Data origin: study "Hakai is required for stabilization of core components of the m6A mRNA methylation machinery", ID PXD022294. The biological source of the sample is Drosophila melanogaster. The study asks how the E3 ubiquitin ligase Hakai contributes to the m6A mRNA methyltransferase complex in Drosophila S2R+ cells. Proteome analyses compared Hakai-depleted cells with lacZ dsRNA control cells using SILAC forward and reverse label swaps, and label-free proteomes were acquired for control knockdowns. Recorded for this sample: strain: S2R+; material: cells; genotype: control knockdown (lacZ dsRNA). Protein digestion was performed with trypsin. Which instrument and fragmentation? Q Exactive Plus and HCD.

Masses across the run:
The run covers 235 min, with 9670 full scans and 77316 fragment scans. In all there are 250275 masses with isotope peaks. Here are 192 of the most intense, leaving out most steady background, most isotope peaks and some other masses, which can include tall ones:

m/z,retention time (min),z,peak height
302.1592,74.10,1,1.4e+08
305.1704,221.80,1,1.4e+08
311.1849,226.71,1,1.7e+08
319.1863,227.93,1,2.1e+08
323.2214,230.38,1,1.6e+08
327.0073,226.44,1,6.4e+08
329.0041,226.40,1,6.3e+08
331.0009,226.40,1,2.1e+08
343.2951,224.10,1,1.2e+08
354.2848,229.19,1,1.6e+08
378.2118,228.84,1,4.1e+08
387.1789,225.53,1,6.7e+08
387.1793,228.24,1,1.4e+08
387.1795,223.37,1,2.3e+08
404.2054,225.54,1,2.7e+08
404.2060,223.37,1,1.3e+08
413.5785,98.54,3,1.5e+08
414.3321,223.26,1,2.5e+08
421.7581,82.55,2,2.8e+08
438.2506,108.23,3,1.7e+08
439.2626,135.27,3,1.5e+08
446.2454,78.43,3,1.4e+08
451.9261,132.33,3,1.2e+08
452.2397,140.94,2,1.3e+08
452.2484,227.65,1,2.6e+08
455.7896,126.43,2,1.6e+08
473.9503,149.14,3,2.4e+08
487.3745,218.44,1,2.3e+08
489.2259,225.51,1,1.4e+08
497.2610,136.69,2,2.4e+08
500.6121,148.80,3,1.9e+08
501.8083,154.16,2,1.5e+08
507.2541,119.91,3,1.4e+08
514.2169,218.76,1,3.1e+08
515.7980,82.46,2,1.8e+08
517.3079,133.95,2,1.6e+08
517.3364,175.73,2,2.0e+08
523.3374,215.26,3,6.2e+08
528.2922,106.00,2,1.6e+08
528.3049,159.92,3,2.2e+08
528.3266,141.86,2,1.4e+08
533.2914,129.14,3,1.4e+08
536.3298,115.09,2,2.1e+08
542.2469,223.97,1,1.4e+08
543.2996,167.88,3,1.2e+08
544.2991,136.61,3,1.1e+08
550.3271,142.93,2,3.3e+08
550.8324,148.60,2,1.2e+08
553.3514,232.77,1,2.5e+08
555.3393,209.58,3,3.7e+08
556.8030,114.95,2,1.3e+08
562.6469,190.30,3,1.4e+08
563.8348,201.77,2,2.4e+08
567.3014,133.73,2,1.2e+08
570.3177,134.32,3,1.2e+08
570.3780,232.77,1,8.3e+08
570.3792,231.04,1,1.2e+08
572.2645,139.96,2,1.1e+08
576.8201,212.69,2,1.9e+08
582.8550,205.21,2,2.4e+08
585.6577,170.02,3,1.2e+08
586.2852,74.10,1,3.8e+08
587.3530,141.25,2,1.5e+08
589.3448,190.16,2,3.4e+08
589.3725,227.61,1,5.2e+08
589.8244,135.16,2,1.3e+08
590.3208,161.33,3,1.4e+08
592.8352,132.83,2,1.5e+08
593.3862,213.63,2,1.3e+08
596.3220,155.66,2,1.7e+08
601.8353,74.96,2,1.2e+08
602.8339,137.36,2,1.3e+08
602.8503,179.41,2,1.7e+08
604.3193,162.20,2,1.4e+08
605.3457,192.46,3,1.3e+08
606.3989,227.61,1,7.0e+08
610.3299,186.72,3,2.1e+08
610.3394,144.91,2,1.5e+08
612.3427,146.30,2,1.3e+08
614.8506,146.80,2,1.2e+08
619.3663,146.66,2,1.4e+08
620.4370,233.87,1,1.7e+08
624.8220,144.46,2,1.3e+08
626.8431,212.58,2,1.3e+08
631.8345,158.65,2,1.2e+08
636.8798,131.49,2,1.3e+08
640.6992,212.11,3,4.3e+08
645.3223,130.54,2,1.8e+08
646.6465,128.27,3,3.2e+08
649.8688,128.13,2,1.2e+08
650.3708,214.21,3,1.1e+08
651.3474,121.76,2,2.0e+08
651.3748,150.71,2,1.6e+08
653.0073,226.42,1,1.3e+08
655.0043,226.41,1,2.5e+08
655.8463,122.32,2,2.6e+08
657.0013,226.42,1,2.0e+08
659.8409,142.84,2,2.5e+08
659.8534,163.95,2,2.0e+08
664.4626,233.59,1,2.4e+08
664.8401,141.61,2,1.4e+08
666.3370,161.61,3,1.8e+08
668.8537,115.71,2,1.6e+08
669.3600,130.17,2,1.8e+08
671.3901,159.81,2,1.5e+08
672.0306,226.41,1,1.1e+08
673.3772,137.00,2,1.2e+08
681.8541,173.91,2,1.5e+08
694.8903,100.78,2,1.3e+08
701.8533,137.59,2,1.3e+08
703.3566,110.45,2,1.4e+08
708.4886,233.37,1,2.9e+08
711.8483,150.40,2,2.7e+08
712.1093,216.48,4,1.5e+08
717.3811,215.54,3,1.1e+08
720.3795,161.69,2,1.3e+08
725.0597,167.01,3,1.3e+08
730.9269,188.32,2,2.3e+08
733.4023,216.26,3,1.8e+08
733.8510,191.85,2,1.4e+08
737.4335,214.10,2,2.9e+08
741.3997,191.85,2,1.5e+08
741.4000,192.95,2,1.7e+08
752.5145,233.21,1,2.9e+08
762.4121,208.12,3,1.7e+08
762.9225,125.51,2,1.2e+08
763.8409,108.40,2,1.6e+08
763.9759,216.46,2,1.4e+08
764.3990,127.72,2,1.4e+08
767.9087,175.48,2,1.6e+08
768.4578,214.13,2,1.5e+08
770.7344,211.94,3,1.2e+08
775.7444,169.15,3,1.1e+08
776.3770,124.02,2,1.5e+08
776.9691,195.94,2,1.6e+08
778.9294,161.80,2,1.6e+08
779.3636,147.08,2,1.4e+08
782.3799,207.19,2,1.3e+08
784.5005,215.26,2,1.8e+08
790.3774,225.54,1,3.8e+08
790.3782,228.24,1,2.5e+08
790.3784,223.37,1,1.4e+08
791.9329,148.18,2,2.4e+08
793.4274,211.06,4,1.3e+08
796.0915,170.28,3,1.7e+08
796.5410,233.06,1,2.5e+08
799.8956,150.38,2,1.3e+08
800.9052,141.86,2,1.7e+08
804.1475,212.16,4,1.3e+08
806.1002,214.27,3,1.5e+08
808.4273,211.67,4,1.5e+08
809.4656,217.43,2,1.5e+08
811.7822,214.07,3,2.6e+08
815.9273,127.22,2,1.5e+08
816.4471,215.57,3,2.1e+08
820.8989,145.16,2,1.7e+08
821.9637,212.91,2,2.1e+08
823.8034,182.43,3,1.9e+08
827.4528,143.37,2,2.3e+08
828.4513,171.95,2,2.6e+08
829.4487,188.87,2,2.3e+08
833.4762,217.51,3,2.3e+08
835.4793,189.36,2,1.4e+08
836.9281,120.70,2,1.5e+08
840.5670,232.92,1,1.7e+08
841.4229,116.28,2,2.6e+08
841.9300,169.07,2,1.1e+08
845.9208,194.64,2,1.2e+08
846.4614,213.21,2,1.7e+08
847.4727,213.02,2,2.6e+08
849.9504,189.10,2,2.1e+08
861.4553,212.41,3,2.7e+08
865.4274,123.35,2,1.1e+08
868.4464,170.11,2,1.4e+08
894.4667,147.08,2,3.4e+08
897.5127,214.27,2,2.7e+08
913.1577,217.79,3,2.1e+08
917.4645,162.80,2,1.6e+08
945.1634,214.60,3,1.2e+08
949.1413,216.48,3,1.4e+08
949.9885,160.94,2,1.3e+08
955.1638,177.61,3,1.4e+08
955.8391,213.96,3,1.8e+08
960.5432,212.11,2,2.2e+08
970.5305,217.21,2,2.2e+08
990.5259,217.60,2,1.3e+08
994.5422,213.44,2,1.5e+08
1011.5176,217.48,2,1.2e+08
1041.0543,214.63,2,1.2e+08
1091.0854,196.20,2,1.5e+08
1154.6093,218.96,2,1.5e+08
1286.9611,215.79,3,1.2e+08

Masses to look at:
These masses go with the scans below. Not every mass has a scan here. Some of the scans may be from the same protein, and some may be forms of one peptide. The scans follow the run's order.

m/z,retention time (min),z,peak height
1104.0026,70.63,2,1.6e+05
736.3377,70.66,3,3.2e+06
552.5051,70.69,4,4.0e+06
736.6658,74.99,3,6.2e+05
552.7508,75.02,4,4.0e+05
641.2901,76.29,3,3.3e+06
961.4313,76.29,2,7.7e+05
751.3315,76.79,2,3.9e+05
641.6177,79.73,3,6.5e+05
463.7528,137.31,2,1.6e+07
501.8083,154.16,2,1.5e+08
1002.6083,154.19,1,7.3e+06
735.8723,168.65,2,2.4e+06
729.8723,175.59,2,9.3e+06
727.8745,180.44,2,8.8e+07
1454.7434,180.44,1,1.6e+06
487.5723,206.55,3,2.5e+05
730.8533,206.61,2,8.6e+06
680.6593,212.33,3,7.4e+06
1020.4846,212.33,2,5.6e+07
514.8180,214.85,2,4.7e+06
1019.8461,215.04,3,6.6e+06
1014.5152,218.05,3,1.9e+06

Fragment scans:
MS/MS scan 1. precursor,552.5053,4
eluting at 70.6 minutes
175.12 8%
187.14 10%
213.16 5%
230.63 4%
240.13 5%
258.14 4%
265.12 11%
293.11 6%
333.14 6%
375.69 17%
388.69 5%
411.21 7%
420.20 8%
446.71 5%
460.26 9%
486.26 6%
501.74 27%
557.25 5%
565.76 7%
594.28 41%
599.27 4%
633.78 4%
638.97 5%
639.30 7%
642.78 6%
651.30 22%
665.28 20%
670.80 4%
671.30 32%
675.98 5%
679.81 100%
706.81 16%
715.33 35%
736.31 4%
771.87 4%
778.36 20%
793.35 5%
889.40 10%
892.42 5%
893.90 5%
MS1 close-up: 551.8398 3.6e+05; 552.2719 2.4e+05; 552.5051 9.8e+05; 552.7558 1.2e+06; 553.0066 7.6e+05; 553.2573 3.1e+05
Marked peaks:
175.12 → y1
230.63 → y3++
240.13 → EK-H2O internal
258.14 → EK internal
265.12 → a2
293.11 → b2
333.14 → b5++
420.20 → y6++
460.26 → y3
486.26 → KEDL internal
501.74 → y7++
557.25 → y8-NH3++
565.76 → y8++
594.28 → y9++
638.97 → y16+++
639.30 → y16+++ M+1
642.78 → y10-NH3++
651.30 → y10++
665.28 → b5
670.80 → y11-H2O++
671.30 → y11-NH3++
679.81 → y11++
706.81 → y12-NH3++
715.33 → y12++
771.87 → y13++
778.36 → b6
889.40 → b8-NH3
893.90 → y15++
Peptide call: YEKEDLAGNGQYTYDRER
Match probability: 99%
Other contenders: -
Source protein: Isoleucine--tRNA ligase, cytoplasmic (IleRS, Q8MSW0)

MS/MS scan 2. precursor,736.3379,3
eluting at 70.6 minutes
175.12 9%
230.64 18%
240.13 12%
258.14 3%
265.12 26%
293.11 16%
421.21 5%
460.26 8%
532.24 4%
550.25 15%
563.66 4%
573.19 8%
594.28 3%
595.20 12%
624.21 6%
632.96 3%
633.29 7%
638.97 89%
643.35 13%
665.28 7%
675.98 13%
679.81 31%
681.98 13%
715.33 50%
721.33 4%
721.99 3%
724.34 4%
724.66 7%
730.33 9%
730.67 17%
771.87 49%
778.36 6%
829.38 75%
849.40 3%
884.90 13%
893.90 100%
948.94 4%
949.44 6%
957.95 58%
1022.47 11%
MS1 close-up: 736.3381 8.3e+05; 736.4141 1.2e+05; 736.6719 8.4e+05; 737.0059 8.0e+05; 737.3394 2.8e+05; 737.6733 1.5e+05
Same neutral mass as scan 1, in a different charge state and at about the same time. Recurring here: scan 1's y3, y3++, y9++, y11++, y12++, y13++, y15++ and y16+++.
Marked peaks:
175.12 → y1
230.64 → y3++
240.13 → EK-H2O internal
258.14 → EK internal
265.12 → a2
293.11 → b2
421.21 → b3
460.26 → y3
532.24 → b4-H2O
550.25 → b4
594.28 → y9++
638.97 → y16+++
665.28 → b5
679.81 → y11++
681.98 → y17+++
715.33 → y12++
721.33 → y5-NH3
730.33 → precursor-H2O+++
730.67 → precursor-NH3+++
771.87 → y13++
778.36 → b6
829.38 → y14++
849.40 → b7
884.90 → y15-H2O++
893.90 → y15++
948.94 → y16-H2O++
949.44 → y16-NH3++
957.95 → y16++
1022.47 → y17++
Peptide call: YEKEDLAGNGQYTYDRER
Match probability: 99%
Other contenders: -
Source protein: Isoleucine--tRNA ligase, cytoplasmic (IleRS, Q8MSW0)

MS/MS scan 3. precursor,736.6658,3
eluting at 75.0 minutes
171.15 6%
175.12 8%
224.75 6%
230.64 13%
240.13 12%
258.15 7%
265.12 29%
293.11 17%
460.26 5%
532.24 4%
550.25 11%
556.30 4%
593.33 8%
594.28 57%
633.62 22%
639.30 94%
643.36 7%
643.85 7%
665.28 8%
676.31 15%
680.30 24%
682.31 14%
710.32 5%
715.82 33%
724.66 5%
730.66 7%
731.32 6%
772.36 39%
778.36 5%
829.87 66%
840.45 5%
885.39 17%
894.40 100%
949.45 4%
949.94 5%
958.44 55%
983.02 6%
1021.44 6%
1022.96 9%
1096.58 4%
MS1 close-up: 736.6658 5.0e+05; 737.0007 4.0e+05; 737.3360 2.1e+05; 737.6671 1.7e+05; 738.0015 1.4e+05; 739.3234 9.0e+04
Against scan 1, the neutral mass is about 0.98 Da heavier. The peaks in common include scan 1's b2, b5, b6, y1, y3, y3++ and y9++. Moved by the same mass, divided by the ion's charge: scan 1's y11++ to 680.30, y12++ to 715.82, y13++ to 772.36, y15++ to 894.40, y16+++ to 639.30.
Marked peaks:
175.12 → y1
230.64 → y3++
240.13 → EK-H2O internal
258.15 → EK internal
265.12 → a2
293.11 → b2
460.26 → y3
532.24 → b4-H2O
550.25 → b4
594.28 → y9++
639.30 → y16+++
665.28 → b5
680.30 → y11++
682.31 → y17+++
715.82 → y12++
730.66 → precursor-H2O+++
772.36 → y13++
778.36 → b6
829.87 → y14++
885.39 → y15-H2O++
894.40 → y15++
949.94 → y16-NH3++
958.44 → y16++
1021.44 → b9
1022.96 → y17++
Peptide call: YEKEDLAGN(+0.98)GQYTYDRER
Match probability: 98%
Other contenders: -
Source protein: Isoleucine--tRNA ligase, cytoplasmic (IleRS, Q8MSW0)

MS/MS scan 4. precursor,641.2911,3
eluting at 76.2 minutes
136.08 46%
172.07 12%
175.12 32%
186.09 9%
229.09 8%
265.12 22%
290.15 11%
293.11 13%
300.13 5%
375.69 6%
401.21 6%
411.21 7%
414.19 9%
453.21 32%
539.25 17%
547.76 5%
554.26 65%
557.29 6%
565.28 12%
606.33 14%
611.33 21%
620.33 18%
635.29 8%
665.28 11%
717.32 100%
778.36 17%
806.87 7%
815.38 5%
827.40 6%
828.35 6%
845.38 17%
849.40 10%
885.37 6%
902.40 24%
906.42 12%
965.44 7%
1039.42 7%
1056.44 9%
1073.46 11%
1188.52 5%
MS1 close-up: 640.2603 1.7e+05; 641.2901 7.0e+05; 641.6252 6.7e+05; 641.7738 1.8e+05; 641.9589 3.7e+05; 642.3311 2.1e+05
Relative to scan 2, the neutral mass is about 285.14 Da lighter. The peaks in common include scan 2's b2, b5, b6, b7 and y1. Moved by the same mass, divided by the ion's charge: that scan's y16++ to 815.38 (y14++ here).
Marked peaks:
136.08 → imm(Y)
172.07 → GN internal
175.12 → y1
186.09 → GQ internal
229.09 → GNG internal
265.12 → a2
290.15 → y2
293.11 → b2
300.13 → NGQ internal
414.19 → y6-H2O++
453.21 → y3
539.25 → b10++
554.26 → y4
635.29 → precursor-H2O+++
665.28 → b5
717.32 → y5
778.36 → b6
806.87 → y14-NH3++
815.38 → y14++
828.35 → y6-NH3
845.38 → y6
849.40 → b7
885.37 → y7-NH3
902.40 → y7
906.42 → b8
1056.44 → y9-NH3
1073.46 → y9
1188.52 → b11-NH3
Peptide call: YEKEDLAGNGQYTYDR
Match probability: 99%
Other contenders: -
Source protein: Isoleucine--tRNA ligase, cytoplasmic (IleRS, Q8MSW0)

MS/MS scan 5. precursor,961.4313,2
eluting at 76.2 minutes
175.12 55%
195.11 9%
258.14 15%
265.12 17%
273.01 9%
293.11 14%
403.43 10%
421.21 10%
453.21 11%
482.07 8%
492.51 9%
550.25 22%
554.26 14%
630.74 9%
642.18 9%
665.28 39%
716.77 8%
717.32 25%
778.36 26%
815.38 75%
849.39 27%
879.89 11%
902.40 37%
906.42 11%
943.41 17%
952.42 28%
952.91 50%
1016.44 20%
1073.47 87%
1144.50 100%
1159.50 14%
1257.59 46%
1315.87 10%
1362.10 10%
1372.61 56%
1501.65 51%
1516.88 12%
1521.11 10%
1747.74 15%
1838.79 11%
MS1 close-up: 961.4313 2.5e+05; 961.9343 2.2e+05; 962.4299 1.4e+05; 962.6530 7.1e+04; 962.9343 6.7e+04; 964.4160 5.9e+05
Same neutral mass as scan 4, in a different charge state and at about the same time. Recurring here: that scan's b8, y1, y3, y4, y5, y7, y9 and y14++.
Marked peaks:
175.12 → y1
258.14 → EK internal
265.12 → a2
293.11 → b2
421.21 → b3
453.21 → y3
550.25 → b4
554.26 → y4
665.28 → b5
717.32 → y5
778.36 → b6
815.38 → y14++
849.39 → b7
879.89 → y15++
902.40 → y7
906.42 → b8
952.42 → precursor-H2O++
952.91 → precursor-NH3++
1016.44 → y8
1073.47 → y9
1144.50 → y10
1257.59 → y11
1372.61 → y12
1501.65 → y13
1747.74 → b15
Peptide call: YEKEDLAGNGQYTYDR
Match probability: 99%
Other contenders: -
Source protein: Isoleucine--tRNA ligase, cytoplasmic (IleRS, Q8MSW0)

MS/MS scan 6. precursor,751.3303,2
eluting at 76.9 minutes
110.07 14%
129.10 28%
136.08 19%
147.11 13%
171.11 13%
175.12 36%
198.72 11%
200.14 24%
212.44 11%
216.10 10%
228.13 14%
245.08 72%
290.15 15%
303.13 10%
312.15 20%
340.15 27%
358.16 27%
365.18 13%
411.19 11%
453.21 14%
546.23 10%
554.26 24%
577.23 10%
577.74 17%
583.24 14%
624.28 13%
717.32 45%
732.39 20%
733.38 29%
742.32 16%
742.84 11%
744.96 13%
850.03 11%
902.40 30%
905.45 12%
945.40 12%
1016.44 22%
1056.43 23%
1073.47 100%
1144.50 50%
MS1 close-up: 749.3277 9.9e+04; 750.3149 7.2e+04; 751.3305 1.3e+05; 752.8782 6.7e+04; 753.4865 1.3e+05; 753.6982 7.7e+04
Against scan 5, this peptide measures about 420.20 Da lighter. Recurring here: that scan's y1, y3, y4, y5, y7, y8, y9 and y10. Shifted by that mass: that scan's b5 to 245.08 (b2 here), b6 to 358.16 (b3 here).
Marked peaks:
136.08 → imm(Y)
175.12 → y1
245.08 → b2
290.15 → y2
340.15 → b3-H2O
358.16 → b3
411.19 → b4-H2O
453.21 → y3
554.26 → y4
583.24 → b6-NH3
717.32 → y5
742.32 → precursor-H2O++
902.40 → y7
1016.44 → y8
1056.43 → y9-NH3
1073.47 → y9
1144.50 → y10
Peptide call: EDLAGNGQYTYDR
Match probability: 99%
Other contenders: -
Source protein: Isoleucine--tRNA ligase, cytoplasmic (IleRS, Q8MSW0)

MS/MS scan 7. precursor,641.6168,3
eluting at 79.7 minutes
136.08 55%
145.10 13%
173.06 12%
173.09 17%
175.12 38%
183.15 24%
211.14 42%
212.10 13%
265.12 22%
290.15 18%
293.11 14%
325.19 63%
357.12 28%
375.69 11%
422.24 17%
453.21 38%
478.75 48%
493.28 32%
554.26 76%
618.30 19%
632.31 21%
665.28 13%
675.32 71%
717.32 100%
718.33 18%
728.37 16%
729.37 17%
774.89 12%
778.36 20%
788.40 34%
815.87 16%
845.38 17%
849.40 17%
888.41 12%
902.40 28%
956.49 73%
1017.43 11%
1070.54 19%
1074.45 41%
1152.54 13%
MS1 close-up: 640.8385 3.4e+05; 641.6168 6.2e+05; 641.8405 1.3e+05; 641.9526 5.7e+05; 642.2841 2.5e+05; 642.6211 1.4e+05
Against scan 4, the neutral mass is about 0.98 Da heavier. The peaks in common include scan 4's b7, y1, y2, y3, y4, y5, y6 and y7. Moved by the same mass, divided by the ion's charge: that scan's y9 to 1074.45, y14++ to 815.87.
Marked peaks:
136.08 → imm(Y)
173.06 → GN(+0.98) internal
175.12 → y1
265.12 → a2
290.15 → y2
293.11 → b2
453.21 → y3
554.26 → y4
665.28 → b5
717.32 → y5
778.36 → b6
815.87 → y14++
845.38 → y6
849.40 → b7
888.41 → b8-H2O
902.40 → y7
1017.43 → y8
1074.45 → y9
Peptide call: YEKEDLAGN(+0.98)GQYTYDR
Match probability: 99%
Other contenders: -
Source protein: Isoleucine--tRNA ligase, cytoplasmic (IleRS, Q8MSW0)

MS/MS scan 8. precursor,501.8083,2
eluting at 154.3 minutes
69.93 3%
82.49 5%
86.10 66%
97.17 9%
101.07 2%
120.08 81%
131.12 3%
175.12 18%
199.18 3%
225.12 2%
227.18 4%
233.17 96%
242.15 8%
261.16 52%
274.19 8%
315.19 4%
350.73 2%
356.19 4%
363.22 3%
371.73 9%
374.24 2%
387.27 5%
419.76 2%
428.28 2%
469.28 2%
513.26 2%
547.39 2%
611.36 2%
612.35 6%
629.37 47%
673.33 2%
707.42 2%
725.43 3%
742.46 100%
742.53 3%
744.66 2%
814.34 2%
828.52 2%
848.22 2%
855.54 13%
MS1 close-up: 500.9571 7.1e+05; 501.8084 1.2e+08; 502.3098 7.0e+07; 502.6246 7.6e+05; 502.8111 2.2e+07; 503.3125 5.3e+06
Marked peaks:
86.10 → imm(L/I)
101.07 → imm(Q)
120.08 → imm(F)
175.12 → y1
199.18 → LL-CO internal
227.18 → LL internal
233.17 → a2
242.15 → LQ internal
261.16 → b2
274.19 → y2
315.19 → y5++
356.19 → LQN internal
363.22 → y6-NH3++
371.73 → y6++
374.24 → b3
387.27 → y3
419.76 → y7-NH3++
428.28 → y7++
469.28 → LLQN internal
612.35 → y5-NH3
629.37 → y5
725.43 → y6-NH3
742.46 → y6
855.54 → y7
Peptide call: FLLQNIVR
Match probability: 99%
Other contenders: -
Source protein: Isoleucine--tRNA ligase, cytoplasmic (IleRS, Q8MSW0)

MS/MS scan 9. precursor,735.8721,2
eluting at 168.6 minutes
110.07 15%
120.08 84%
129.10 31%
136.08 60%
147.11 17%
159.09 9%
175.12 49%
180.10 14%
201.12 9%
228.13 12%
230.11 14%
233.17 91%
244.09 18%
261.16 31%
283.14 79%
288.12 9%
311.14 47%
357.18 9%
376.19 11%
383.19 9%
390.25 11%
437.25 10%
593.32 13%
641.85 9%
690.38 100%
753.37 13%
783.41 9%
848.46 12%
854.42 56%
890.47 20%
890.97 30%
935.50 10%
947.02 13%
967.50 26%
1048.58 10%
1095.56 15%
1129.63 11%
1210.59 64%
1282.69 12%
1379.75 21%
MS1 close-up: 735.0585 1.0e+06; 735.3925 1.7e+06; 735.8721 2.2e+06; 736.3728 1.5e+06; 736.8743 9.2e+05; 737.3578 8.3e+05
Marked peaks:
120.08 → imm(F)
136.08 → imm(Y)
159.09 → imm(W)
175.12 → y1
233.17 → a2
244.09 → DQ internal
261.16 → b2
357.18 → IDQ internal
376.19 → b3
437.25 → y3
753.37 → y5
854.42 → y6
967.50 → y7
1095.56 → y8
1210.59 → y9
Peptide call: FIDQLTNW(+15.99)YVR
Match probability: 75%
Other contenders: -
Source protein: Isoleucine--tRNA ligase, cytoplasmic (IleRS, Q8MSW0), if the peptide is right

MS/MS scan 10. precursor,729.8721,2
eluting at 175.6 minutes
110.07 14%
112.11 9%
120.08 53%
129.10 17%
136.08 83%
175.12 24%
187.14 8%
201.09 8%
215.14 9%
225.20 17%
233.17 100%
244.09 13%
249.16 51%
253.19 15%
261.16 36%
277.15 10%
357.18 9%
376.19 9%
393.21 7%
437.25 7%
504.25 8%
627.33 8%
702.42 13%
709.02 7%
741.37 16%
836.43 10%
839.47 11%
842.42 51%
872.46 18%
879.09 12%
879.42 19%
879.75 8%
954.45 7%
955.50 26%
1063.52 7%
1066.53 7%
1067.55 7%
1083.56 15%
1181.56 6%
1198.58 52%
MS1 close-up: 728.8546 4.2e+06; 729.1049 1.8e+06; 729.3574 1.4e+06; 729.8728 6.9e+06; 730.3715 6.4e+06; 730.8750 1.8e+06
Marked peaks:
120.08 → imm(F)
136.08 → imm(Y)
175.12 → y1
187.14 → LT-CO internal
215.14 → LT internal
233.17 → a2
244.09 → DQ internal
261.16 → b2
357.18 → IDQ internal
376.19 → b3
437.25 → y3
504.25 → b4
627.33 → y4
741.37 → y5
842.42 → y6
955.50 → y7
1066.53 → y8-NH3
1083.56 → y8
1181.56 → y9-NH3
1198.58 → y9
Peptide call: FIDQLTNW(+3.99)YVR
Match probability: 90%
Other contenders: -
Source protein: Isoleucine--tRNA ligase, cytoplasmic (IleRS, Q8MSW0)

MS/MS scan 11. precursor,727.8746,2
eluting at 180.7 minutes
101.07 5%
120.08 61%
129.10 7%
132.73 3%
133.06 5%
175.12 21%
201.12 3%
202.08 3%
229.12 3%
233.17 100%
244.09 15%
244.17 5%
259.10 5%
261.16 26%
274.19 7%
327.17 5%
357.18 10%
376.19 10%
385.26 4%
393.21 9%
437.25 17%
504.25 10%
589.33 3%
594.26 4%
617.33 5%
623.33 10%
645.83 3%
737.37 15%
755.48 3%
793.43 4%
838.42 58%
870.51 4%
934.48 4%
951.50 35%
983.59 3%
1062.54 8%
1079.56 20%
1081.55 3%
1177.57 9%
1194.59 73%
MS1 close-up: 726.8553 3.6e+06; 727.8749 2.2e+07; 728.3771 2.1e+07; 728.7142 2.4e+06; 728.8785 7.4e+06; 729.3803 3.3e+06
Relative to scan 10, the neutral mass is about 4.00 Da lighter. The peaks in common include that scan's b2, b3, b4, y1 and y3. Moved by the same mass: scan 10's y4 to 623.33, y5 to 737.37, y6 to 838.42, y7 to 951.50, y8 to 1079.56.
Marked peaks:
101.07 → imm(Q)
120.08 → imm(F)
175.12 → y1
201.12 → ID-CO internal
229.12 → ID internal
233.17 → a2
244.09 → DQ internal
261.16 → b2
274.19 → y2
357.18 → IDQ internal
376.19 → b3
437.25 → y3
504.25 → b4
589.33 → a5
617.33 → b5
623.33 → y4
645.83 → y10-NH3++
737.37 → y5
838.42 → y6
934.48 → y7-NH3
951.50 → y7
1062.54 → y8-NH3
1079.56 → y8
1177.57 → y9-NH3
1194.59 → y9
Peptide call: FIDQLTNWYVR
Match probability: 99%
Other contenders: -
Source protein: Isoleucine--tRNA ligase, cytoplasmic (IleRS, Q8MSW0)

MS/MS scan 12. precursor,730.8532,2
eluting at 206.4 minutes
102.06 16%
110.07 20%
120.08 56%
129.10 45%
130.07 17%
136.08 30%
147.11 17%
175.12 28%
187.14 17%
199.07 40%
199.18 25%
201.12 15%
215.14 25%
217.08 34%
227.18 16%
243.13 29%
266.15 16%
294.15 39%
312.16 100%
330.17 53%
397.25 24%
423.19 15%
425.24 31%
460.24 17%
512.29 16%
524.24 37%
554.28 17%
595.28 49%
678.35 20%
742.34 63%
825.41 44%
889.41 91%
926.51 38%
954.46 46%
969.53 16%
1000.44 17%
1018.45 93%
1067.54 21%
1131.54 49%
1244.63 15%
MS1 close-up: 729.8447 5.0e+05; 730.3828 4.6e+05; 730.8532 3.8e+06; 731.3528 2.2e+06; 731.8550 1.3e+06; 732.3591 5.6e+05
Marked peaks:
102.06 → a1
120.08 → imm(F)
129.10 → y1-H2O
147.11 → y1
199.07 → b2-H2O
199.18 → LL-CO internal
201.12 → SL internal
215.14 → LE-CO internal
217.08 → b2
227.18 → LL internal
243.13 → LE internal
294.15 → y2
312.16 → b3-H2O
330.17 → b3
423.19 → y3
425.24 → b4-H2O
460.24 → y4-CH4SO
524.24 → y4
554.28 → b5-H2O
595.28 → y5
678.35 → y6-CH4SO
742.34 → y6
825.41 → y7-CH4SO
889.41 → y7
954.46 → y8-CH4SO
1000.44 → y8-H2O
1018.45 → y8
1067.54 → y9-CH4SO
1131.54 → y9
1244.63 → y10
Peptide call: ESLLEFFATEM(+15.99)K
Match probability: 99%
Other contenders: -
Source protein: Isoleucine--tRNA ligase, cytoplasmic (IleRS, Q8MSW0)

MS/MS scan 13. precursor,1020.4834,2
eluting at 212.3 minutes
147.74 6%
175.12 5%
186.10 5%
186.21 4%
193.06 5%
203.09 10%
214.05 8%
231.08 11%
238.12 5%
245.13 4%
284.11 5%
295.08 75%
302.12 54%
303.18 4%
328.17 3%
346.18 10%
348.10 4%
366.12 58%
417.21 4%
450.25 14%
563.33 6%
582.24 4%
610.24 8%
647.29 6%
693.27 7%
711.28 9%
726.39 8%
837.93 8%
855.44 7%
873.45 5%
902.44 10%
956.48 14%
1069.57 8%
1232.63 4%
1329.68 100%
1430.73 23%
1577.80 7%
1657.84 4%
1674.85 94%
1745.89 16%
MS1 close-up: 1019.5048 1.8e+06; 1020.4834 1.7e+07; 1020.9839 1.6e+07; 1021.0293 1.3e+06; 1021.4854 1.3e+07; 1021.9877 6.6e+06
Marked peaks:
175.12 → y1
231.08 → b2-CH4SO
245.13 → PF internal
295.08 → b2
302.12 → b3-CH4SO
303.18 → y2
328.17 → PFT-H2O internal
346.18 → PFT internal
348.10 → b3-H2O
366.12 → b3
417.21 → APFT internal
450.25 → y3
563.33 → y4
582.24 → a5
610.24 → b5
647.29 → b6-CH4SO
693.27 → b6-H2O
711.28 → b6
726.39 → y5
837.93 → y13++
855.44 → y6
873.45 → y14++
956.48 → y7
1069.57 → y8
1232.63 → y9
1329.68 → y10
1430.73 → y11
1577.80 → y12
1674.85 → y13
1745.89 → y14
Peptide call: M(+15.99)M(+15.99)APFTPYLTEYIFQR
Match probability: 99%
Other contenders: -
Source protein: Isoleucine--tRNA ligase, cytoplasmic (IleRS, Q8MSW0)

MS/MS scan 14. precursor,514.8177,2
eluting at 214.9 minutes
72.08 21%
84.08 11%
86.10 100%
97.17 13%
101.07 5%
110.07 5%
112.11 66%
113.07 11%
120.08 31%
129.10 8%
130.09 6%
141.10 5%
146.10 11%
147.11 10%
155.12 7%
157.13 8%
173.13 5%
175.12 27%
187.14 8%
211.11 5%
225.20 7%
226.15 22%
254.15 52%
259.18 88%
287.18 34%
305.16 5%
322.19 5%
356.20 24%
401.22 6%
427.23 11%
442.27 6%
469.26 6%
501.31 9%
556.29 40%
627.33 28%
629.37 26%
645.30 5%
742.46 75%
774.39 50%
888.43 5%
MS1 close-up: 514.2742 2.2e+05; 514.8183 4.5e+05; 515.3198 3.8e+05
Compared with scan 8, this peptide measures about 26.02 Da heavier. The peaks in common include that scan's y1, y5 and y6. Moved by the same mass: scan 8's b2 to 287.18.
Marked peaks:
72.08 → imm(V)
86.10 → imm(L/I)
101.07 → imm(Q)
120.08 → imm(F)
146.10 → a1
175.12 → y1
259.18 → a2
287.18 → b2
501.31 → y4
629.37 → y5
742.46 → y6
Peptide call: (+26.02)-FLLQNIVR
Match probability: 70%
Other contenders: -
Source protein: Isoleucine--tRNA ligase, cytoplasmic (IleRS, Q8MSW0), if the peptide is right

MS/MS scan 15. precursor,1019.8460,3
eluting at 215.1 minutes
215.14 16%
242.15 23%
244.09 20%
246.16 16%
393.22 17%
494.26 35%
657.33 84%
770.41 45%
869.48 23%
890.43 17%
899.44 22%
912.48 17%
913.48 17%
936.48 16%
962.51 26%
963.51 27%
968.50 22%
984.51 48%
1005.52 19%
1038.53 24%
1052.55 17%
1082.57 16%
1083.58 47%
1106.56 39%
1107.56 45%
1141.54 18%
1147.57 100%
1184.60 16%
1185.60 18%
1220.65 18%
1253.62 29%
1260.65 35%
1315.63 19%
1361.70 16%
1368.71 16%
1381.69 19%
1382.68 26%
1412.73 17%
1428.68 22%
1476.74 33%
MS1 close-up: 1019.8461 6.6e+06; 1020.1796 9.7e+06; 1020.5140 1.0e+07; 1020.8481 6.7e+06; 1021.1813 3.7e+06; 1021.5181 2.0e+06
Marked peaks:
215.14 → TL internal
242.15 → IQ internal
244.09 → DQ internal
393.22 → y3
494.26 → y4
657.33 → y5
770.41 → y6
869.48 → y7
890.43 → b16-H2O++
899.44 → b16++
912.48 → b9
913.48 → b9 M+1
984.51 → y8
1083.58 → y9-CH4SO
1147.57 → y9
1253.62 → b11
1260.65 → y10
1315.63 → y22++
1361.70 → y11
1381.69 → b12
1382.68 → b12 M+1
1412.73 → y12-CH4SO
1476.74 → y12
Peptide call: IKGELGADQC(+125.05)IQSLDTLYDVLYTM(+15.99)VK
Match probability: 99%
Other contenders: -
Source protein: Isoleucine--tRNA ligase, cytoplasmic (IleRS, Q8MSW0)

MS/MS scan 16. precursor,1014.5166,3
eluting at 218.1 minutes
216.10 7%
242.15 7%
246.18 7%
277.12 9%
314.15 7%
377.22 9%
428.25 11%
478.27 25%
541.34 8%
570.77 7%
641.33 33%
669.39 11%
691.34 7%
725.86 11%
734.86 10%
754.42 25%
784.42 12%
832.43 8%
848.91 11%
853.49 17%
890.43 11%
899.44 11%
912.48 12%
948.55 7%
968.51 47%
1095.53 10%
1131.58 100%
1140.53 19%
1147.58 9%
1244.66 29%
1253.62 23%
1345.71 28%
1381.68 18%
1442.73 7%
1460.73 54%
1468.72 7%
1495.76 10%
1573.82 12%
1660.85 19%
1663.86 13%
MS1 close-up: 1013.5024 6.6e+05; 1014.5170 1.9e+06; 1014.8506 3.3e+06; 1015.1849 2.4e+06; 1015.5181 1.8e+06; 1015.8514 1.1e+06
Compared with scan 15, the neutral mass is about 15.99 Da lighter. Recurring here: that scan's b9, b11, b12 and b16++. Moved by the same mass: that scan's y3 to 377.22, y4 to 478.27, y5 to 641.33, y6 to 754.42, y7 to 853.49.
Marked peaks:
216.10 → QS internal
242.15 → IQ internal
246.18 → y2
377.22 → y3
428.25 → b4
478.27 → y4
541.34 → b5
570.77 → b10++
641.33 → y5
669.39 → b7
691.34 → b12++
725.86 → b13-H2O++
734.86 → b13++
754.42 → y6
784.42 → b8
848.91 → b15++
853.49 → y7
890.43 → b16-H2O++
899.44 → b16++
912.48 → b9
968.51 → y8
1131.58 → y9
1140.53 → b10
1244.66 → y10
1253.62 → b11
1345.71 → y11
1381.68 → b12
1442.73 → y12-H2O
1460.73 → y12
1468.72 → b13
1573.82 → y13
1660.85 → y14
Peptide call: IKGELGADQC(+125.05)IQSLDTLYDVLYTMVK
Match probability: 99%
Other contenders: -
Source protein: Isoleucine--tRNA ligase, cytoplasmic (IleRS, Q8MSW0)

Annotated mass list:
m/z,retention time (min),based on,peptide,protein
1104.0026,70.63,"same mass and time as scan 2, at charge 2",YEKEDLAGNGQYTYDRER,IleRS
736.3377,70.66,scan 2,YEKEDLAGNGQYTYDRER,IleRS
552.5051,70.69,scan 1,YEKEDLAGNGQYTYDRER,IleRS
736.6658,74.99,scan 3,YEKEDLAGN(+0.98)GQYTYDRER,IleRS
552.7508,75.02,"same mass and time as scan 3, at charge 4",YEKEDLAGN(+0.98)GQYTYDRER,IleRS
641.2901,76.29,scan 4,YEKEDLAGNGQYTYDR,IleRS
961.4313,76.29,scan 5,YEKEDLAGNGQYTYDR,IleRS
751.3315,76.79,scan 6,EDLAGNGQYTYDR,IleRS
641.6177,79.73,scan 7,YEKEDLAGN(+0.98)GQYTYDR,IleRS
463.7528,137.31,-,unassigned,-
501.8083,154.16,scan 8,FLLQNIVR,IleRS
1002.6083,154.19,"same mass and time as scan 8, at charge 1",FLLQNIVR,IleRS
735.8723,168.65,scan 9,FIDQLTNW(+15.99)YVR (uncertain),"IleRS, if the peptide is right"
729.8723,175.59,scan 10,FIDQLTNW(+3.99)YVR,IleRS
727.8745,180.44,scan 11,FIDQLTNWYVR,IleRS
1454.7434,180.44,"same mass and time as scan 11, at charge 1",FIDQLTNWYVR,IleRS
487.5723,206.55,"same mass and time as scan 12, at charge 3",ESLLEFFATEM(+15.99)K,IleRS
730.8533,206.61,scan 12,ESLLEFFATEM(+15.99)K,IleRS
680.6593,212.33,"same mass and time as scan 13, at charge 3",M(+15.99)M(+15.99)APFTPYLTEYIFQR,IleRS
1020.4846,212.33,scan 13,M(+15.99)M(+15.99)APFTPYLTEYIFQR,IleRS
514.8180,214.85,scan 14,(+26.02)-FLLQNIVR (uncertain),"IleRS, if the peptide is right"
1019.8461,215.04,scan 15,IKGELGADQC(+125.05)IQSLDTLYDVLYTM(+15.99)VK,IleRS
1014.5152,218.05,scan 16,IKGELGADQC(+125.05)IQSLDTLYDVLYTMVK,IleRS

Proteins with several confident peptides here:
- Scans 1, 2, 3, 4, 5, 6, 7, 8, 10, 11, 12, 13, 15 and 16: 8 peptides of Isoleucine--tRNA ligase, cytoplasmic (IleRS, Q8MSW0). These scans cover residues 672-697, 717-728, 742-752 and 758-799 of its 1229 residues. Scans 9 and 14 may belong here too.